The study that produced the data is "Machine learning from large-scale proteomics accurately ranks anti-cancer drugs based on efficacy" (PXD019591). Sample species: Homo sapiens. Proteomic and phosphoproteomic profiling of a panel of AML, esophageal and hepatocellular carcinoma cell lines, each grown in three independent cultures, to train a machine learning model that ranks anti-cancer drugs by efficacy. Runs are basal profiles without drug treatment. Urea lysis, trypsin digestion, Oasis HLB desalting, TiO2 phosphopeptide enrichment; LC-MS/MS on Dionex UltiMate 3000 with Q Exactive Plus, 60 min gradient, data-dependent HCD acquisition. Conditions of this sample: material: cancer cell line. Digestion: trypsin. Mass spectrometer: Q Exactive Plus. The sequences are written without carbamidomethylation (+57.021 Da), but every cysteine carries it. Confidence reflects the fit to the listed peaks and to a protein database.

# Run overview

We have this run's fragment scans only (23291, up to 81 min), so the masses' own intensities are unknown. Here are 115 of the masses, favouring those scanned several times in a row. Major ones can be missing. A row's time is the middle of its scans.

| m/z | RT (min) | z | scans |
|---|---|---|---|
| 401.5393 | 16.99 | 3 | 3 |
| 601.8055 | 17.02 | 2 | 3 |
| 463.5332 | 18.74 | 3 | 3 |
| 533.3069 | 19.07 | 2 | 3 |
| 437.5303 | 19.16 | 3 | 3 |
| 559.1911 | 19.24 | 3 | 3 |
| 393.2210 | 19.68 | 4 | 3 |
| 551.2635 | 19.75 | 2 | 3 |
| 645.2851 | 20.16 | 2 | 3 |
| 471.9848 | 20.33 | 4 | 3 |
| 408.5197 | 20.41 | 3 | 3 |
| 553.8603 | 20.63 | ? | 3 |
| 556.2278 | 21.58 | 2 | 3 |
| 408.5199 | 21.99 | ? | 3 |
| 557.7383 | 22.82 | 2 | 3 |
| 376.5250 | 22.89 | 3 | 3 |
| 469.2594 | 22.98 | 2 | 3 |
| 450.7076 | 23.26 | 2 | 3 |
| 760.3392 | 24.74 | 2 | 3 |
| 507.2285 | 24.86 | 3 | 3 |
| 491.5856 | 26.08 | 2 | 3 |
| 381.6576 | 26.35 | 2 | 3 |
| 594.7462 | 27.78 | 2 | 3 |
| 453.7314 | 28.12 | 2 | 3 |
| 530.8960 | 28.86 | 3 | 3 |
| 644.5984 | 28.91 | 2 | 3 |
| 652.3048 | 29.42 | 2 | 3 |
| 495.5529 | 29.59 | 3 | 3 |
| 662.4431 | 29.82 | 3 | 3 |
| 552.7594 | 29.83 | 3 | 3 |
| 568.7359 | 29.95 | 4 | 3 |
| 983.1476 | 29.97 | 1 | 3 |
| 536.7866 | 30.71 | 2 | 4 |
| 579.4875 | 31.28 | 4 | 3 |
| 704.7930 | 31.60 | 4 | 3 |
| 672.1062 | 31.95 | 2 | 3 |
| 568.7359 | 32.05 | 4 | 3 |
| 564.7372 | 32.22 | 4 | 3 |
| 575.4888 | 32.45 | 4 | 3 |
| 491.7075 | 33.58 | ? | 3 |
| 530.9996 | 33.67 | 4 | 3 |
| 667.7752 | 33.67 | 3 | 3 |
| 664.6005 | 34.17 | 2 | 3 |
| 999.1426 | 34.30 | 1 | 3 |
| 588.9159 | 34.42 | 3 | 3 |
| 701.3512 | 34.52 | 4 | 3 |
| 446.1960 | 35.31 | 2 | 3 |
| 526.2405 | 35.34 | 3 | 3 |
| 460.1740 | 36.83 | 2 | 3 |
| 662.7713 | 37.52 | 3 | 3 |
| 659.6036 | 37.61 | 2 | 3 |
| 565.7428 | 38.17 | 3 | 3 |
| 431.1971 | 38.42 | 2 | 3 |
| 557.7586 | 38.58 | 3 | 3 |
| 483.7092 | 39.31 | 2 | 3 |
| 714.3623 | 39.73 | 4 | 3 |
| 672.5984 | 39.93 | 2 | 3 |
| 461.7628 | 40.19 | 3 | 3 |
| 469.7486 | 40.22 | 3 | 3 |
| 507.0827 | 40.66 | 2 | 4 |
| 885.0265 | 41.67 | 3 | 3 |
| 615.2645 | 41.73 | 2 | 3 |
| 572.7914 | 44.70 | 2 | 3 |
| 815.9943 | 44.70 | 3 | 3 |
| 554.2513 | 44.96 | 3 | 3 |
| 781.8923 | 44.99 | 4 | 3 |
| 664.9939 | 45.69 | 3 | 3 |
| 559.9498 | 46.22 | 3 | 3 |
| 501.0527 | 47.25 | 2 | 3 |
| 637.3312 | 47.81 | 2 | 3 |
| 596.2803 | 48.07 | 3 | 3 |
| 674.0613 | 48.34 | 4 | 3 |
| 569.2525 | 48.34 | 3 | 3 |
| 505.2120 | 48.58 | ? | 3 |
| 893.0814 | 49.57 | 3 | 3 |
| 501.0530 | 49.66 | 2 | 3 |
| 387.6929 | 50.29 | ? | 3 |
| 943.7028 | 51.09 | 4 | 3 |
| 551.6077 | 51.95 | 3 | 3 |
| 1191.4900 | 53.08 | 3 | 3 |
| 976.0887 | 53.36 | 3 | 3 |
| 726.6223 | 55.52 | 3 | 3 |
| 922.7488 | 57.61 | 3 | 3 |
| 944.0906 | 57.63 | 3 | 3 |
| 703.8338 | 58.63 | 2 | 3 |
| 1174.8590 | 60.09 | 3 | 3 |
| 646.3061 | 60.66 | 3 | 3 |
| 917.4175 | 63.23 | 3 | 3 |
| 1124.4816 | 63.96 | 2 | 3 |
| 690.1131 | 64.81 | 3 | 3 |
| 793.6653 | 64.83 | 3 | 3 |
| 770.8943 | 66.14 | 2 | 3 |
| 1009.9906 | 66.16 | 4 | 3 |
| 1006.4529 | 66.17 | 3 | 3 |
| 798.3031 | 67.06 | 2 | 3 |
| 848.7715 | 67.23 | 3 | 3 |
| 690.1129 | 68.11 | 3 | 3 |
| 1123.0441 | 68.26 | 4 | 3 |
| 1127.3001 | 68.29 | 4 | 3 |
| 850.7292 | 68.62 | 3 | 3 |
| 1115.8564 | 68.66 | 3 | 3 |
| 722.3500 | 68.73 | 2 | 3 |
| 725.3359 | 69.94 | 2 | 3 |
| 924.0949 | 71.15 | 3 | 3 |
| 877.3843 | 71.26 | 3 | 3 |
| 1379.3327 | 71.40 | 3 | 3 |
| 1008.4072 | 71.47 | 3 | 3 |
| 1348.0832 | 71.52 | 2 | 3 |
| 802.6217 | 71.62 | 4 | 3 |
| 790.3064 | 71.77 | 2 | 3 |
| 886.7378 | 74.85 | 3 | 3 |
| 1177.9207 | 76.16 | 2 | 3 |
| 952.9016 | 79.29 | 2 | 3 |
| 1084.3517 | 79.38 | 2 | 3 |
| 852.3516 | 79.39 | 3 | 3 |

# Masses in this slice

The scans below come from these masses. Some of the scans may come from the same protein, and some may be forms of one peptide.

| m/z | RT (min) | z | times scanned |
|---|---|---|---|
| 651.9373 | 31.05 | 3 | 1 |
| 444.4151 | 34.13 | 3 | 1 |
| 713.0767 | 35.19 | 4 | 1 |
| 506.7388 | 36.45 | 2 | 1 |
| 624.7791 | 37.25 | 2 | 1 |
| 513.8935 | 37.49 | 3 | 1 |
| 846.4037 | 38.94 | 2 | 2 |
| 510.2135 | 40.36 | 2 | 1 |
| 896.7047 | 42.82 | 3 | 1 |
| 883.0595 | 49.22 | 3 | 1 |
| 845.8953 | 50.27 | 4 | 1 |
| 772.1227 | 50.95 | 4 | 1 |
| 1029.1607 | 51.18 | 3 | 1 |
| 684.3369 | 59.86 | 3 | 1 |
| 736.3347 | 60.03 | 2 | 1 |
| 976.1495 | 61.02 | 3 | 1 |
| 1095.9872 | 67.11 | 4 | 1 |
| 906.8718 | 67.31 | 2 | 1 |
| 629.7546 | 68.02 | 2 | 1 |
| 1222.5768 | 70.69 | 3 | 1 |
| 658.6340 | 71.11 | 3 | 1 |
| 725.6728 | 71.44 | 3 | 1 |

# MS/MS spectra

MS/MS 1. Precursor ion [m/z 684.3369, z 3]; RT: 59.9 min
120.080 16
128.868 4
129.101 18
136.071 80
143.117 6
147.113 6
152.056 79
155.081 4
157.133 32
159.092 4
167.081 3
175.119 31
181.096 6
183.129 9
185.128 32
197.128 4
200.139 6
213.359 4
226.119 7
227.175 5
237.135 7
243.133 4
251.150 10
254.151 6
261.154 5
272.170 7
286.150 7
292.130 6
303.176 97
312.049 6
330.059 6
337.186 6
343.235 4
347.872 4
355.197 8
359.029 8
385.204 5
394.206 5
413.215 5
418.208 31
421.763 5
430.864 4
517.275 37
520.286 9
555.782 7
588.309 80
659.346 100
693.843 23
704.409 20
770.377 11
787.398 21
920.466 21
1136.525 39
Interpretation: LAS[Phospho]TLVHLGEYQAAVDGAR (prob. 70%) or LAST[Phospho]LVHLGEYQAAVDGAR (prob. 30%)
Same sequence; the site is what is uncertain.
From: Clathrin heavy chain 1 (CLTC, Q00610)
Peak annotations, taking the likeliest candidate: 157.133: a2, 175.119: y1, 185.128: b2, 237.135: internal VH, 251.150: internal HL, 254.151: b3-H3PO4, 286.150: y3-NH3, 292.130: internal YQ, 303.176: y3, 355.197: b4-H3PO4, 385.204: y8-H2O²⁺, 394.206: y8²⁺, 418.208: y4, 517.275: y5, 588.309: y6, 659.346: y7, 693.843: y13²⁺, 704.409: b7-H3PO4, 770.377: y8-NH3, 787.398: y8, 920.466: y18-H3PO4²⁺, 1136.525: y11

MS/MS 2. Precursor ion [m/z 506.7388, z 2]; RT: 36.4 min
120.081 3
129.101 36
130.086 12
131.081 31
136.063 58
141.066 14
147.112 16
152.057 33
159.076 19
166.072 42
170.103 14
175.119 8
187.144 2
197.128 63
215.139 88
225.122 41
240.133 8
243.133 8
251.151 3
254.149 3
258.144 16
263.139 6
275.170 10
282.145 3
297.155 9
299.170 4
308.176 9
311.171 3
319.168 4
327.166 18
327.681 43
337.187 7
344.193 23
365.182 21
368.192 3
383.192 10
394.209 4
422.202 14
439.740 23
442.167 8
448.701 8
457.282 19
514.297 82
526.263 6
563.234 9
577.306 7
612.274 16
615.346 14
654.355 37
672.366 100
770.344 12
Interpretation: ELGTGLS[Phospho]QK (prob. 99%)
From: DNA topoisomerase 2-binding protein 1 (TOPBP1, Q92547)
Peak annotations: 129.101: y1-H2O, 130.086: y1-NH3, 131.081: internal GT-CO, 141.066: internal GT-H2O, 147.112: y1, 159.076: internal GT, 215.139: a2, 225.122: b2-H2O, 243.133: b2, 258.144: y2-NH3, 275.170: y2, 282.145: b3-H2O, 308.176: y6-H3PO4²⁺, 344.193: y3-H3PO4, 383.192: b4-H2O, 442.167: y3, 514.297: y5-H3PO4, 612.274: y5, 615.346: y6-H3PO4, 672.366: y7-H3PO4, 770.344: y7

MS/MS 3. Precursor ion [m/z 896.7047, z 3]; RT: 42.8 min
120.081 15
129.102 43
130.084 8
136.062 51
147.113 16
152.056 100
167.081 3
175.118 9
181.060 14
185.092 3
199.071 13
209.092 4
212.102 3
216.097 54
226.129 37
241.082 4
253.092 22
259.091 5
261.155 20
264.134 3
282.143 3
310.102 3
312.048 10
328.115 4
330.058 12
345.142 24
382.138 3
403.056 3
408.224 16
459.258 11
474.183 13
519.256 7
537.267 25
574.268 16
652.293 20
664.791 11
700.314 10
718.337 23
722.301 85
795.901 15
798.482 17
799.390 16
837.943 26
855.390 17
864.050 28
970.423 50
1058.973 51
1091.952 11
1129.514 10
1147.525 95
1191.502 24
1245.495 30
Interpretation: SQEEPKDTFEHDPSES[Phospho]IDEFNK (prob. 65%) or SQEEPKDTFEHDPS[Phospho]ESIDEFNK (prob. 35%)
Same sequence; the site is what is uncertain.
From: Bcl-2-associated transcription factor 1 (BCLAF1, Q9NYF8)
Peak annotations, taking the likeliest candidate: 120.081: imm(F), 129.102: y1-H2O, 147.113: y1, 167.081: internal PS-H2O, 185.092: internal PS, 199.071: b2-NH3, 216.097: b2, 241.082: internal EE-H2O, 253.092: internal HD, 259.091: internal EE, 261.155: y2, 328.115: b3-NH3, 345.142: b3, 382.138: internal EHD, 408.224: y3, 474.183: b4, 519.256: y4-H2O, 537.267: y4, 574.268: y10-H3PO4²⁺, 652.293: y5, 664.791: b11²⁺, 700.314: y12-H3PO4²⁺, 718.337: internal PKDTFE, 722.301: b12²⁺, 864.050: precursor-H3PO4³⁺, 1058.973: y18-H3PO4²⁺, 1091.952: b19-H3PO4²⁺, 1147.525: y10-H3PO4, 1191.502: b10, 1245.495: y10

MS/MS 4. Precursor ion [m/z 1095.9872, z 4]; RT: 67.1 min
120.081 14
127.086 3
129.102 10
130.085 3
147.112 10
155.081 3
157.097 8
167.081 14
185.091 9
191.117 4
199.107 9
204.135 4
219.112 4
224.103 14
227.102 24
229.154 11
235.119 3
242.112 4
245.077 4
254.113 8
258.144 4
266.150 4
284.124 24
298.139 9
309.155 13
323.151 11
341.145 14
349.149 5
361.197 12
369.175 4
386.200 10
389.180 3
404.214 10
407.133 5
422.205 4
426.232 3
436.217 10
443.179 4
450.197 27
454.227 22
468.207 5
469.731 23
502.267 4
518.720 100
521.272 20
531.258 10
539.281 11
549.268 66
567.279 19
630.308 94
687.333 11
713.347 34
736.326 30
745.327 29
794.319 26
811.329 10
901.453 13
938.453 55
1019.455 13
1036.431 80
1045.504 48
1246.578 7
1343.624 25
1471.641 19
Interpretation: FATSLPHFPGCAGPTEDELSLPEGPSVPSS[Phospho]SLPQT[Phospho]PEQEK (prob. 30%) or FATSLPHFPGCAGPTEDELSLPEGPSVPS[Phospho]SSLPQT[Phospho]PEQEK (prob. 20%) or FATSLPHFPGCAGPTEDELSLPEGPSVPSSS[Phospho]LPQT[Phospho]PEQEK (prob. 5%) or something unlisted (prob. 45%)
Same sequence; the site is what is uncertain.
From: WD repeat-containing protein 62 (WDR62, O43379), if the peptide is right
Peak annotations, taking the likeliest candidate: 120.081: imm(F), 127.086: internal PG-CO, 129.102: y1-H2O, 130.085: y1-NH3, 147.112: y1, 155.081: internal PG, 157.097: internal PS-CO, 167.081: internal PS-H2O, 185.091: internal PS, 191.117: a2, 199.107: internal PT, 219.112: b2, 224.103: internal GPS-H2O, 227.102: internal PE, 235.119: internal PH, 242.112: internal GPS, 245.077: internal ED, 258.144: y2-H2O, 284.124: internal PEG, 386.200: y3-H2O, 389.180: b4-H2O, 404.214: y3, 407.133: internal PQT[Phospho], 426.232: internal SLPQ, 443.179: internal PTED, 468.207: internal PEGPS, 469.731: y8-H3PO4²⁺, 502.267: b5-H2O, 518.720: y8²⁺, 567.279: internal PEGPSV, 630.308: y5, 713.347: y6-H3PO4, 745.327: y13-H3PO4²⁺, 794.319: y13²⁺, 811.329: y6, 901.453: b8, 938.453: y8-H3PO4, 1036.431: y8, 1343.624: b13

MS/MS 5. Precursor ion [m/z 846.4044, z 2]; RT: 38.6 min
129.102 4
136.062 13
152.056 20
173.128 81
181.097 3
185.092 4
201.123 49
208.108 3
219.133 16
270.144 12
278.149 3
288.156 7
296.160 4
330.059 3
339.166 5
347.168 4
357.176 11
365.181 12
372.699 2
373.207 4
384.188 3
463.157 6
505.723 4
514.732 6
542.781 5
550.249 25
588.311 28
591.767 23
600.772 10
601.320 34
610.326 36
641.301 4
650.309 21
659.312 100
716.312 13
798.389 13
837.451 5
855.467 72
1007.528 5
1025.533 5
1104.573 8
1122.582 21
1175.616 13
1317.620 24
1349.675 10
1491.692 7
Interpretation: TVSSPPTS[Phospho]PRPGSAATV (prob. 85%) or something unlisted (prob. 15%)
From: Signal recognition particle subunit SRP72 (SRP72, O76094)
Peak annotations: 173.128: a2, 185.092: internal SP, 201.123: b2, 219.133: y2, 270.144: b3-H2O, 278.149: internal PPT-H2O, 288.156: b3, 296.160: internal PPT, 357.176: b4-H2O, 384.188: internal PGSAA, 463.157: internal PPTS[Phospho], 610.326: y13-H3PO4²⁺, 650.309: y13-H2O²⁺, 659.312: y13²⁺, 716.312: internal PPTS[Phospho]PR, 837.451: y9-H2O, 855.467: y9, 1025.533: y11-H3PO4, 1122.582: y12-H3PO4, 1317.620: y13, 1491.692: y15

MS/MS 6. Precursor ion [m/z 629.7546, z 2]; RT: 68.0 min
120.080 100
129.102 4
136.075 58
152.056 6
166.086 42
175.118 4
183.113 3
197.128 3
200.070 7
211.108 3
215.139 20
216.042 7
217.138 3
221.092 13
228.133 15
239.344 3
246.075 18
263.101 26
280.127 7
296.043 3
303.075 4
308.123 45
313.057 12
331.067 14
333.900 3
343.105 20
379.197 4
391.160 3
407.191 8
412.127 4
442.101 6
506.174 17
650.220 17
Interpretation: SGYVY[Phospho]SELNF (prob. 85%) or SGYVYS[Phospho]ELNF (prob. 15%)
Same sequence; the site is what is uncertain.
From: Allergin-1 (MILR1, Q7Z6M3)
Peak annotations, taking the likeliest candidate: 120.080: imm(F), 136.075: imm(Y), 166.086: y1, 216.042: imm(Y(ph)), 221.092: internal GY, 228.133: internal LN, 263.101: y2-NH3, 280.127: y2, 303.075: internal Y[Phospho]S-CO, 308.123: b3, 313.057: internal Y[Phospho]S-H2O, 331.067: internal Y[Phospho]S, 343.105: internal VY[Phospho], 379.197: a4, 407.191: b4, 650.220: b5

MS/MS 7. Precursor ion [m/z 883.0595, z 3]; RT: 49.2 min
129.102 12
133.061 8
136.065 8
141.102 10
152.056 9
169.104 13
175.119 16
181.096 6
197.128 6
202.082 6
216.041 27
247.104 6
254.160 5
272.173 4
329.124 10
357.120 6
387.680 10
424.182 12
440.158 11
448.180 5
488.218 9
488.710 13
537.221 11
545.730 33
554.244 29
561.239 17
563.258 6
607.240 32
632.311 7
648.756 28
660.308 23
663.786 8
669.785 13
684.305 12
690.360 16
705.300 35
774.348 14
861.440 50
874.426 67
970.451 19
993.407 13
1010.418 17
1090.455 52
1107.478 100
Interpretation: APTDDDKNIY[Phospho]LTLPPNDHVNSNN (prob. 90%)
From: Low affinity immunoglobulin gamma Fc region receptor II-a (FCGR2A, P12318) (or a close relative)
Peak annotations: 133.061: y1, 141.102: a2, 202.082: internal NS, 216.041: imm(Y(ph)), 247.104: y2, 329.124: internal IY[Phospho]-CO, 357.120: internal IY[Phospho], 424.182: internal PPND, 448.180: y4, 545.730: y10-NH3²⁺, 554.244: y10²⁺, 561.239: internal PPNDH, 563.258: internal PNDHV, 607.240: b10²⁺, 660.308: internal PPNDHV, 663.786: b11²⁺, 684.305: y6, 705.300: b12-H2O²⁺, 970.451: b9, 993.407: y9-NH3, 1010.418: y9, 1090.455: y10-NH3, 1107.478: y10

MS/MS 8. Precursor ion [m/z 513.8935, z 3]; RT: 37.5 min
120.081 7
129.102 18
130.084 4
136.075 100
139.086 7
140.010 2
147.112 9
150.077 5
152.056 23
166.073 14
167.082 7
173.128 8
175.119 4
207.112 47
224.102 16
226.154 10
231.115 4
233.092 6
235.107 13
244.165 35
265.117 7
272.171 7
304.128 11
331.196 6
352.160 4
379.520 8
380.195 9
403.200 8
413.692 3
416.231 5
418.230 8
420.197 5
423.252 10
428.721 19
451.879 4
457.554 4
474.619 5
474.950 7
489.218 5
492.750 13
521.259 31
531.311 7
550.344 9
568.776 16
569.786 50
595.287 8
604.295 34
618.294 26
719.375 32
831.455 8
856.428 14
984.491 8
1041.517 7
Interpretation: AYS[Phospho]PGGAHGMLSSPK (prob. 99%)
From: AT-rich interactive domain-containing protein 3A (ARID3A, Q99856)
Peak annotations: 129.102: y1-H2O, 130.084: y1-NH3, 136.075: imm(Y), 147.112: y1, 207.112: a2, 226.154: y2-H2O, 235.107: b2, 244.165: y2, 304.128: b3-H3PO4, 331.196: y3, 380.195: y12³⁺, 418.230: y4, 420.197: internal PGGAH, 428.721: y8²⁺, 492.750: y10²⁺, 521.259: y11²⁺, 531.311: y5, 569.786: y12²⁺, 604.295: y13-H3PO4²⁺, 719.375: y7, 856.428: y8, 984.491: y10, 1041.517: y11

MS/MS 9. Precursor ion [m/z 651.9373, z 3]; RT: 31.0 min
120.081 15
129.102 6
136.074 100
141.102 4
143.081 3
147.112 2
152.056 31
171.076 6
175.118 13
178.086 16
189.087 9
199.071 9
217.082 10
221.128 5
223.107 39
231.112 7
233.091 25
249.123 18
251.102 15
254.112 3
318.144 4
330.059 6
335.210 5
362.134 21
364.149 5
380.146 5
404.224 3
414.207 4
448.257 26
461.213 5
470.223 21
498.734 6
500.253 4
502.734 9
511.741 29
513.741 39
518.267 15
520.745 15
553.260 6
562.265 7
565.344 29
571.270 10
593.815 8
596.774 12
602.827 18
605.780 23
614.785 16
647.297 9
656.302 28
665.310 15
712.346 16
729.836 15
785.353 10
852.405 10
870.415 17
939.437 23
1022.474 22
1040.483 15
Interpretation: YSEFTSTTS[Phospho]GTGHNQTR (prob. 95%)
From: Adhesion G protein-coupled receptor E5 (ADGRE5, P48960)
Peak annotations: 120.081: imm(F), 136.074: imm(Y), 171.076: internal TS-H2O, 175.118: y1, 189.087: internal TS, 199.071: internal SE-H2O, 217.082: internal SE, 221.128: internal FT-CO, 223.107: a2, 231.112: internal FT-H2O, 233.091: b2-H2O, 249.123: internal FT, 251.102: b2, 362.134: b3-H2O, 364.149: internal SEF, 380.146: b3, 404.224: y3, 470.223: y9-H3PO4²⁺, 500.253: y4-H2O, 518.267: y4, 520.745: y10-H3PO4²⁺, 571.270: y11-H3PO4²⁺, 614.785: y12-H3PO4²⁺, 665.310: y13-H3PO4²⁺, 712.346: y6, 852.405: y8-H2O, 870.415: y8, 939.437: y9-H3PO4, 1040.483: y10-H3PO4

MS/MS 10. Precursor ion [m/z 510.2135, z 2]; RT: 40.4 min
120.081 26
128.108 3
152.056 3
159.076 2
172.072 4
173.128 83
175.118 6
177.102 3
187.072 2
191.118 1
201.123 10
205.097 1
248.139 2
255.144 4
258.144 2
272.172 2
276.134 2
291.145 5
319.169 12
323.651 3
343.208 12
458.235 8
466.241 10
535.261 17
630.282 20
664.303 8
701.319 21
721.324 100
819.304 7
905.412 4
Interpretation: SLGES[Phospho]FGSR (prob. 99%)
From: ADP-ribosylation factor GTPase-activating protein 2 (ARFGAP2, Q8N6H7)
Peak annotations: 120.081: imm(F), 159.076: internal GE-CO, 173.128: a2, 175.118: y1, 177.102: internal FG-CO, 187.072: internal GE, 201.123: b2, 205.097: internal FG, 258.144: b3, 319.169: y3, 466.241: y4, 535.261: y5-H3PO4, 664.303: y6-H3PO4, 721.324: y7-H3PO4, 819.304: y7

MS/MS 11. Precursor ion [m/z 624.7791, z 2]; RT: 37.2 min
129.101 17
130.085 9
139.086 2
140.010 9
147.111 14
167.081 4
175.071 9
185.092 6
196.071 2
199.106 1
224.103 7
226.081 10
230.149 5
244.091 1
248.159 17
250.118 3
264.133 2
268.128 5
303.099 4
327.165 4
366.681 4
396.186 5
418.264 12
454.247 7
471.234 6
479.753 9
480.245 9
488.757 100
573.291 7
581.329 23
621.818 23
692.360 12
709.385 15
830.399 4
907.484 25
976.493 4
Interpretation: SSS[Phospho]PTQYGLTK (prob. 99%)
From: Mitogen-activated protein kinase kinase kinase 20 (MAP3K20, Q9NYL2)
Peak annotations: 129.101: y1-H2O, 130.085: y1-NH3, 147.111: y1, 175.071: b2, 199.106: internal PT, 230.149: y2-H2O, 244.091: b3-H3PO4, 248.159: y2, 327.165: internal PTQ, 418.264: y4, 454.247: y8²⁺, 488.757: y9-H3PO4²⁺, 581.329: y5, 692.360: y6-NH3, 709.385: y6, 907.484: y8

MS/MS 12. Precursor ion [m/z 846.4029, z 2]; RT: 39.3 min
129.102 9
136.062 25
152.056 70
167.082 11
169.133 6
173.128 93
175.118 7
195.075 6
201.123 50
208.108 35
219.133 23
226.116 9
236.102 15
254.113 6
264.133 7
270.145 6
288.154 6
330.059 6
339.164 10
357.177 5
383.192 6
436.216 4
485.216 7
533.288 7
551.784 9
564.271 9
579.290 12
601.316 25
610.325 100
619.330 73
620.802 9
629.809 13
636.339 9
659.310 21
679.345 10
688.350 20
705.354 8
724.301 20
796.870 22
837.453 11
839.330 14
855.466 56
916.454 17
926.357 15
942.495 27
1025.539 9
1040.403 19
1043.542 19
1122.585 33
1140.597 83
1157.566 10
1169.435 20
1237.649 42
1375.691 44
Same precursor as scan 5. A modification may sit on another residue here, which would move the fragments between the two sites. Recurring here: scan 5's b2, b3, y2 and y9.
Interpretation: TVSS[Phospho]PPTSPRPGSAATV (prob. 95%)
From: Signal recognition particle subunit SRP72 (SRP72, O76094)
Peak annotations: 173.128: a2, 201.123: b2, 219.133: y2, 270.145: b3-H2O, 288.154: b3, 357.177: b4-H3PO4, 383.192: internal PPTS, 610.325: y13-H2O²⁺, 619.330: y13²⁺, 688.350: b15-H3PO4²⁺, 837.453: y9-H2O, 855.466: y9, 942.495: y10, 1025.539: y11-H2O, 1043.542: y11, 1122.585: y12-H2O, 1140.597: y12, 1237.649: y13, 1375.691: b15-H3PO4

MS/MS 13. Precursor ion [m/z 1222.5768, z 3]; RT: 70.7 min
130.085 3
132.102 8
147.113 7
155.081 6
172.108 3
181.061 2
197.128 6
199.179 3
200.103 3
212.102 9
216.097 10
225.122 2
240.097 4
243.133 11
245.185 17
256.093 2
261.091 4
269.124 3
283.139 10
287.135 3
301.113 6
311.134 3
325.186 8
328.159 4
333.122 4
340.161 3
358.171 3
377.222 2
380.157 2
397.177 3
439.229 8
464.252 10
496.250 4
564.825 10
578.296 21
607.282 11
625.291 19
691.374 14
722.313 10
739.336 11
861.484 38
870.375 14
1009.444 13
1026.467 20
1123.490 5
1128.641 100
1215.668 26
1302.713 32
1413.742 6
Interpretation: SGSS[Phospho]PNLNMGVGGPGQVMASQAQQSSPGLGLINSMVK (prob. 65%) or SGS[Phospho]SPNLNMGVGGPGQVMASQAQQSSPGLGLINSMVK (prob. 15%) or S[Phospho]GSSPNLNMGVGGPGQVMASQAQQSSPGLGLINSMVK (prob. 10%)
Same sequence; the site is what is uncertain.
From: Histone acetyltransferase p300 (EP300, Q09472)
Peak annotations, taking the likeliest candidate: 130.085: y1-NH3, 147.113: y1, 155.081: internal GP, 172.108: internal QA-CO, 200.103: internal QA, 212.102: internal PN, 216.097: internal SQ, 269.124: internal GGPG, 283.139: internal PGQ, 287.135: internal ASQ, 301.113: b4-H3PO4, 325.186: internal PNL, 328.159: internal QAQ, 333.122: internal NSM, 340.161: internal GPGQ, 358.171: internal ASQA, 377.222: y3, 439.229: internal PNLN, 464.252: y4, 564.825: y11²⁺, 578.296: y5, 625.291: b7-H3PO4, 691.374: y6, 739.336: b8-H3PO4, 861.484: y8, 870.375: b9-H3PO4, 1026.467: b11-H3PO4, 1128.641: y11, 1215.668: y12, 1302.713: y13, 1413.742: y14-NH3

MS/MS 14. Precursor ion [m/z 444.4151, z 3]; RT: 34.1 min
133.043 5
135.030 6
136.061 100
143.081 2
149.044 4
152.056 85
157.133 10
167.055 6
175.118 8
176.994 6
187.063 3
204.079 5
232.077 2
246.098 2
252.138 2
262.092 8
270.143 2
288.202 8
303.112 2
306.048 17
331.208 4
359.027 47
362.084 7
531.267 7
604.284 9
Interpretation: not identified

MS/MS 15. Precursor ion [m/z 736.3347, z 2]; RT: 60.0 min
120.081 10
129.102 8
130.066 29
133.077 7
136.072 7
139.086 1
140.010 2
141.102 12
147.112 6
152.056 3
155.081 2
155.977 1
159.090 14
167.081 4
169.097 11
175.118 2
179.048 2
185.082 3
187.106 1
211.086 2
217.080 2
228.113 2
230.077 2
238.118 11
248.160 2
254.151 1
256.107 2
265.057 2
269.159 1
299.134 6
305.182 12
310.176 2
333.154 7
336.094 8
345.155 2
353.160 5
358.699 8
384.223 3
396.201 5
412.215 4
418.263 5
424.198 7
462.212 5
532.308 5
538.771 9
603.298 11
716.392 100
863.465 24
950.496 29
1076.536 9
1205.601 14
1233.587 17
Interpretation: APS[Phospho]WSFPSNLGTK (prob. 99%)
From: Diphthine methyltransferase (DPH7, Q9BTV6)
Peak annotations: 120.081: imm(F), 129.102: y1-H2O, 141.102: a2, 147.112: y1, 159.090: imm(W), 169.097: b2, 238.118: b3-H3PO4, 248.160: y2, 265.057: internal PS[Phospho], 299.134: internal PSN, 305.182: y3, 310.176: y6²⁺, 336.094: b3, 358.699: y7²⁺, 412.215: internal PSNL, 418.263: y4, 424.198: b4-H3PO4, 532.308: y5, 603.298: y11-H3PO4²⁺, 716.392: y7, 863.465: y8, 950.496: y9, 1205.601: y11-H3PO4

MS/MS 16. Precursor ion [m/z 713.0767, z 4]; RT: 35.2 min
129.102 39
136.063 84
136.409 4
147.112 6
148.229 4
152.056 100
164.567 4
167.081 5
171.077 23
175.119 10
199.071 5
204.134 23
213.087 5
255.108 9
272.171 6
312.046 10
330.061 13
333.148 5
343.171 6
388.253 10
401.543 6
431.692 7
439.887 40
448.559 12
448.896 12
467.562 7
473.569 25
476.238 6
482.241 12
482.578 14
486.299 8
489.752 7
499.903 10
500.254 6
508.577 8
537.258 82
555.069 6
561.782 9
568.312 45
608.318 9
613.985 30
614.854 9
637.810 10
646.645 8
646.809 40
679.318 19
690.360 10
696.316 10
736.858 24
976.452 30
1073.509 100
Interpretation: DRAPKPPTDGSTS[Phospho]PTSTPSEDQEALGK (prob. 65%) or DRAPKPPTDGST[Phospho]SPTSTPSEDQEALGK (prob. 10%) or DRAPKPPTDGS[Phospho]TSPTSTPSEDQEALGK (prob. 5%) or something unlisted (prob. 20%)
Same sequence; the site is what is uncertain.
From: Lysine-specific demethylase 2B (KDM2B, Q8NHM5), if the peptide is right
Peak annotations, taking the likeliest candidate: 129.102: y1-H2O, 147.112: y1, 204.134: y2, 255.108: b2-NH3, 343.171: b3, 388.253: y4, 489.752: b9²⁺, 537.258: y10²⁺, 561.782: b11²⁺, 568.312: b5, 646.809: b13-H3PO4²⁺, 976.452: y9, 1073.509: y10

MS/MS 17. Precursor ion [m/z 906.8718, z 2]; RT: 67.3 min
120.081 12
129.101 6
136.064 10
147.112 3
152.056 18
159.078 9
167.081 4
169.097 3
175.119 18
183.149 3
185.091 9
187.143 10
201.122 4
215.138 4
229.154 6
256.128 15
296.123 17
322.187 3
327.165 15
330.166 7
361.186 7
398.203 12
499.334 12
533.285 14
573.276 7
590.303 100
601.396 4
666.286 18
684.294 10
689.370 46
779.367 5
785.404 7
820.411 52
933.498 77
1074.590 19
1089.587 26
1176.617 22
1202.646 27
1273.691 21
Interpretation: GTGS[Phospho]S[Phospho]SSGVLMVGPNFR (prob. 35%) or GTGS[Phospho]SS[Phospho]SGVLMVGPNFR (prob. 30%) or GTGSS[Phospho]S[Phospho]SGVLMVGPNFR (prob. 20%) or something unlisted (prob. 15%)
Same sequence; the site is what is uncertain.
From: Casein kinase I isoform gamma-3 (CSNK1G3, Q9Y6M4)
Peak annotations, taking the likeliest candidate: 120.081: imm(F), 159.078: b2, 175.119: y1, 322.187: y2, 533.285: y4, 573.276: y5-NH3, 590.303: y5, 689.370: y6, 820.411: y7, 933.498: y8, 1089.587: y10, 1176.617: y11

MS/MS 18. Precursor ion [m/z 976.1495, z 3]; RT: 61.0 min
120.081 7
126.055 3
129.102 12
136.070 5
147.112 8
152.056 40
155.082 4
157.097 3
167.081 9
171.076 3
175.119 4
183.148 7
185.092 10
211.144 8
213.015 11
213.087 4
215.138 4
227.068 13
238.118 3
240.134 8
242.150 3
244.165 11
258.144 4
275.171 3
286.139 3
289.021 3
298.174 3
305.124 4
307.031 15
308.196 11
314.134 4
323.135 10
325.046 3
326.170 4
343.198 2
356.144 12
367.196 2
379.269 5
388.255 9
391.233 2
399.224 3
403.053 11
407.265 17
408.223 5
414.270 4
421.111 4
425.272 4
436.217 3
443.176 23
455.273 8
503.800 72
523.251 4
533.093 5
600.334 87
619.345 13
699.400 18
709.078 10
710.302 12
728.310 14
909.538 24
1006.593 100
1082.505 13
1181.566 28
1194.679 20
Interpretation: SPEEPSTPGTVVSS[Phospho]PSISTPPIVPDIQK (prob. 65%) or SPEEPSTPGTVVSSPS[Phospho]ISTPPIVPDIQK (prob. 20%) or SPEEPSTPGTVVS[Phospho]SPSISTPPIVPDIQK (prob. 15%)
Same sequence; the site is what is uncertain.
From: Pre-mRNA cleavage complex 2 protein Pcf11 (PCF11, O94913)
Peak annotations, taking the likeliest candidate: 129.102: y1-H2O, 147.112: y1, 155.082: internal PG, 157.097: a2, 167.081: b2-H2O, 183.148: internal PI-CO, 185.092: b2, 211.144: internal PI, 213.087: internal PD, 242.150: internal IQ, 258.144: y2-NH3, 275.171: y2, 286.139: a3, 298.174: internal PSI, 308.196: internal PPI, 314.134: b3, 326.170: internal PDI, 356.144: internal PEE, 388.255: y3, 399.224: internal ISTP, 407.265: internal PPIV, 443.176: b4, 455.273: y8²⁺, 503.800: y9²⁺, 600.334: y5, 619.345: internal PPIVPD, 699.400: y6, 710.302: b7-H2O, 728.310: b7, 909.538: y8, 1006.593: y9, 1082.505: b11, 1181.566: b12, 1194.679: y11

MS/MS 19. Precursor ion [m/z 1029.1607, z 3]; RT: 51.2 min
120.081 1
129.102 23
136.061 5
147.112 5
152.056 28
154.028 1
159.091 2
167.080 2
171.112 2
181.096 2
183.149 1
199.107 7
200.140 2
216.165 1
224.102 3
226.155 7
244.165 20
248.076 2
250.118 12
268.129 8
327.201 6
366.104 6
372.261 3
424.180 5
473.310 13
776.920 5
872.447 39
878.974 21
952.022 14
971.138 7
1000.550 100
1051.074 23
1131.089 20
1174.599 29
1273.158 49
Interpretation: SSPTS[Phospho]PTSCTPPPRPPVLEEWTSAAKPK (prob. 40%) or SS[Phospho]PTSPTSCTPPPRPPVLEEWTSAAKPK (prob. 35%) or S[Phospho]SPTSPTSCTPPPRPPVLEEWTSAAKPK (prob. 5%) or SSPT[Phospho]SPTSCTPPPRPPVLEEWTSAAKPK (prob. 5%) or something unlisted (prob. 15%)
Same sequence; the site is what is uncertain.
From: RAS guanyl-releasing protein 2 (RASGRP2, Q7LDG7)
Peak annotations, taking the likeliest candidate: 129.102: y1-H2O, 147.112: y1, 159.091: imm(W), 171.112: internal PT-CO, 181.096: internal PT-H2O, 199.107: internal PT, 200.140: internal AK, 226.155: y2-H2O, 244.165: y2, 366.104: internal PTS[Phospho], 372.261: y3, 776.920: y14²⁺, 952.022: y17²⁺, 971.138: y26³⁺, 1000.550: y18²⁺, 1051.074: y19²⁺, 1131.089: y20²⁺, 1174.599: y21²⁺

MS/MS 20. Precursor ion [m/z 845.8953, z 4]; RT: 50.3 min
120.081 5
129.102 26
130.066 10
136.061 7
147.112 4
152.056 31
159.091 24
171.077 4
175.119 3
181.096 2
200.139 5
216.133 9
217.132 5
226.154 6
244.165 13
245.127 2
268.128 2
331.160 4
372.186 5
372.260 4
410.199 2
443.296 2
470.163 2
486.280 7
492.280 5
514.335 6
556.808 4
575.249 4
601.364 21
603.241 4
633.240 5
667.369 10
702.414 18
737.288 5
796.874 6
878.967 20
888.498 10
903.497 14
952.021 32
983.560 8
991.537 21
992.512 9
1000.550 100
Interpretation: SKSS[Phospho]PTS[Phospho]PTSCTPPPRPPVLEEWTSAAKPK (prob. 50%) or SKS[Phospho]SPTS[Phospho]PTSCTPPPRPPVLEEWTSAAKPK (prob. 15%) or SKSS[Phospho]PT[Phospho]SPTSCTPPPRPPVLEEWTSAAKPK (prob. 10%) or SKSS[Phospho]PTSPTSCT[Phospho]PPPRPPVLEEWTSAAKPK (prob. 5%) or something unlisted (prob. 20%)
Same sequence; the site is what is uncertain.
From: RAS guanyl-releasing protein 2 (RASGRP2, Q7LDG7), if the peptide is right
Peak annotations, taking the likeliest candidate: 129.102: y1-H2O, 147.112: y1, 159.091: imm(W), 200.139: internal AK, 216.133: b2, 226.154: y2-H2O, 244.165: y2, 331.160: internal TSAA, 372.186: b4-H3PO4, 372.260: y3, 443.296: y4, 470.163: b4, 514.335: y5, 601.364: y6, 667.369: y18³⁺, 702.414: y7, 737.288: b7-H3PO4, 888.498: y8, 903.497: y16²⁺, 952.021: y17²⁺, 991.537: y18-H2O²⁺, 1000.550: y18²⁺

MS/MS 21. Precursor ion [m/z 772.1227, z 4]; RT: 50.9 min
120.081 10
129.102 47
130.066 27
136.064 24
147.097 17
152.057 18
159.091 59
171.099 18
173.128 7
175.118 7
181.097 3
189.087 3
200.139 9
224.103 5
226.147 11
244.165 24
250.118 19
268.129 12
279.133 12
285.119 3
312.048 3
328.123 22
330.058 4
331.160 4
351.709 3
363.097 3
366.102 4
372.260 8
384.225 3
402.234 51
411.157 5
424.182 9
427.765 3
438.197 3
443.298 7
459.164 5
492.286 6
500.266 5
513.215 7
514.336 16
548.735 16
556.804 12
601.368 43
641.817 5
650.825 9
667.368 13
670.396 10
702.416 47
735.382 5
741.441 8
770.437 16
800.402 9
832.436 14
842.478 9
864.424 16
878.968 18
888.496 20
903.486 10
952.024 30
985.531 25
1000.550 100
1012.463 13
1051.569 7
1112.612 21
Interpretation: SS[Phospho]PTSPTSCTPPPRPPVLEEWTSAAKPK (prob. 30%) or SSPTS[Phospho]PTSCTPPPRPPVLEEWTSAAKPK (prob. 25%) or S[Phospho]SPTSPTSCTPPPRPPVLEEWTSAAKPK (prob. 15%) or SSPTSPTSCT[Phospho]PPPRPPVLEEWTSAAKPK (prob. 5%) or something unlisted (prob. 25%)
Same sequence; the site is what is uncertain.
From: RAS guanyl-releasing protein 2 (RASGRP2, Q7LDG7), if the peptide is right
Peak annotations, taking the likeliest candidate: 129.102: y1-H2O, 159.091: imm(W), 244.165: y2, 331.160: internal TSAA, 351.709: y7²⁺, 372.260: y3, 443.298: y4, 500.266: y9-H2O²⁺, 514.336: y5, 601.368: y6, 667.368: y18³⁺, 702.416: y7, 888.496: y8, 903.486: y16²⁺, 952.024: y17²⁺, 1000.550: y18²⁺

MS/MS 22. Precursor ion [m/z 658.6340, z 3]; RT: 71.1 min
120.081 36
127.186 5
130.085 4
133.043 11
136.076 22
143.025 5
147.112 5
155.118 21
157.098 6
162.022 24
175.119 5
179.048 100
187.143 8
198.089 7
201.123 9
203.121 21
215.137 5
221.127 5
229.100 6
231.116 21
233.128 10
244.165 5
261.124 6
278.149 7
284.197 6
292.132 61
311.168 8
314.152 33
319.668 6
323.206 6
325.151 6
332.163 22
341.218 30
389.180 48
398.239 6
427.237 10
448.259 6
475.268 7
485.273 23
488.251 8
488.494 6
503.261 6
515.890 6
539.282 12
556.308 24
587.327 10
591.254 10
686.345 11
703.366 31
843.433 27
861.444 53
Interpretation: S[Phospho]QLDLFDDVGTFASGPPK (prob. 99%)
From: ADP-ribosylation factor GTPase-activating protein 2 (ARFGAP2, Q8N6H7)
Peak annotations: 120.081: imm(F), 130.085: y1-NH3, 147.112: y1, 198.089: b2-H3PO4, 244.165: y2, 311.168: b3-H3PO4, 323.206: y3-H2O, 341.218: y3, 398.239: y4, 485.273: y5, 539.282: b5-H3PO4, 556.308: y6, 686.345: b6-H3PO4, 843.433: y9-H2O, 861.444: y9

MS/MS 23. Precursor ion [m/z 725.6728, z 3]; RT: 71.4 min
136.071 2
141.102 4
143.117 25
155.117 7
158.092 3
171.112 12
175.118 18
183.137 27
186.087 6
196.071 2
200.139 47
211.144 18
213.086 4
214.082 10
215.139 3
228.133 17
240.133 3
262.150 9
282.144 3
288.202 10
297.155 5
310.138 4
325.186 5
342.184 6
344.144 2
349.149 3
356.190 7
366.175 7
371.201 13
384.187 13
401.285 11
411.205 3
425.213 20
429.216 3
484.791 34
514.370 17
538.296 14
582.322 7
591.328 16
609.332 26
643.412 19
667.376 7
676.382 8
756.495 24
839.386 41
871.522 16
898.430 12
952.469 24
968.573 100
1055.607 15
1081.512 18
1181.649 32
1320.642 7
Interpretation: NLPIMSTAS[Phospho]VEIDDALYSR (prob. 75%) or NLPIMS[Phospho]TASVEIDDALYSR (prob. 15%) or NLPIMST[Phospho]ASVEIDDALYSR (prob. 5%)
Same sequence; the site is what is uncertain.
From: Ubiquitin-like modifier-activating enzyme 6 (UBA6, A0AVT1)
Peak annotations, taking the likeliest candidate: 158.092: y1-NH3, 175.118: y1, 200.139: a2, 228.133: b2, 262.150: y2, 325.186: b3, 342.184: internal PIM, 344.144: internal IDD, 425.213: y3, 429.216: internal PIMS, 538.296: y4, 591.328: y5-H2O, 609.332: y5, 839.386: y7, 952.469: y8, 1081.512: y9, 1320.642: y12-H3PO4

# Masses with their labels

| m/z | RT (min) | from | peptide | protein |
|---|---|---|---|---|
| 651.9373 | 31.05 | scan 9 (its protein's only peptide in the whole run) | YSEFTSTTS[Phospho]GTGHNQTR | ADGRE5 (rests on one peptide) |
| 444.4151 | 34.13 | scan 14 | unknown | - |
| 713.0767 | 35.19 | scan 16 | DRAPKPPTDGSTS[Phospho]PTSTPSEDQEALGK (uncertain) | KDM2B, if the peptide is right |
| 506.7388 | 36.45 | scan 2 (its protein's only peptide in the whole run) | ELGTGLS[Phospho]QK | TOPBP1 (rests on one peptide) |
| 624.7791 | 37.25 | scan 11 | SSS[Phospho]PTQYGLTK | MAP3K20 |
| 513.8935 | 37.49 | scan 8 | AYS[Phospho]PGGAHGMLSSPK | ARID3A |
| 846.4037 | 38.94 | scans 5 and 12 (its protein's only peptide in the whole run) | TVSS[Phospho]PPTSPRPGSAATV | SRP72 (rests on one peptide) |
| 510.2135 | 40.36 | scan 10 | SLGES[Phospho]FGSR | ARFGAP2 |
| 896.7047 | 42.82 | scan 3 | SQEEPKDTFEHDPSES[Phospho]IDEFNK (site uncertain) | BCLAF1 |
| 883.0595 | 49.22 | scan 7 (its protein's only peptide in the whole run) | APTDDDKNIY[Phospho]LTLPPNDHVNSNN | FCGR2A (or a close relative) (rests on one peptide) |
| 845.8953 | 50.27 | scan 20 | SKSS[Phospho]PTS[Phospho]PTSCTPPPRPPVLEEWTSAAKPK (uncertain) | RASGRP2, if the peptide is right |
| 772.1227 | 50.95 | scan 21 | SS[Phospho]PTSPTSCTPPPRPPVLEEWTSAAKPK (only a guess) | RASGRP2, if the peptide is right |
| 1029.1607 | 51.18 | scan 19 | SSPTS[Phospho]PTSCTPPPRPPVLEEWTSAAKPK (site uncertain) | RASGRP2 |
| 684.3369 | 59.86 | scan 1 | LAS[Phospho]TLVHLGEYQAAVDGAR (site uncertain) | CLTC |
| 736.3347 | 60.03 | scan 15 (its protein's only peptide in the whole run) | APS[Phospho]WSFPSNLGTK | DPH7 (rests on one peptide) |
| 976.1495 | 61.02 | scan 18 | SPEEPSTPGTVVSS[Phospho]PSISTPPIVPDIQK (site uncertain) | PCF11 |
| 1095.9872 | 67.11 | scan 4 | FATSLPHFPGCAGPTEDELSLPEGPSVPSS[Phospho]SLPQT[Phospho]PEQEK (only a guess) | WDR62, if the peptide is right |
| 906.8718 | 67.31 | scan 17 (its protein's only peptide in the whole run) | GTGS[Phospho]S[Phospho]SSGVLMVGPNFR (site uncertain) | CSNK1G3 (rests on one peptide) |
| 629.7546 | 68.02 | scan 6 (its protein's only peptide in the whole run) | SGYVY[Phospho]SELNF (site uncertain) | MILR1 (rests on one peptide) |
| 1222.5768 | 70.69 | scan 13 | SGSS[Phospho]PNLNMGVGGPGQVMASQAQQSSPGLGLINSMVK (site uncertain) | EP300 |
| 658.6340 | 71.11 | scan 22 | S[Phospho]QLDLFDDVGTFASGPPK | ARFGAP2 |
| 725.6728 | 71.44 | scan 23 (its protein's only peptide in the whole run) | NLPIMSTAS[Phospho]VEIDDALYSR (site uncertain) | UBA6 (rests on one peptide) |

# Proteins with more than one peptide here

- Scans 10 and 22: 2 peptides of ADP-ribosylation factor GTPase-activating protein 2 (ARFGAP2, Q8N6H7). These scans cover residues 340-357 and 364-372 of its 521 residues.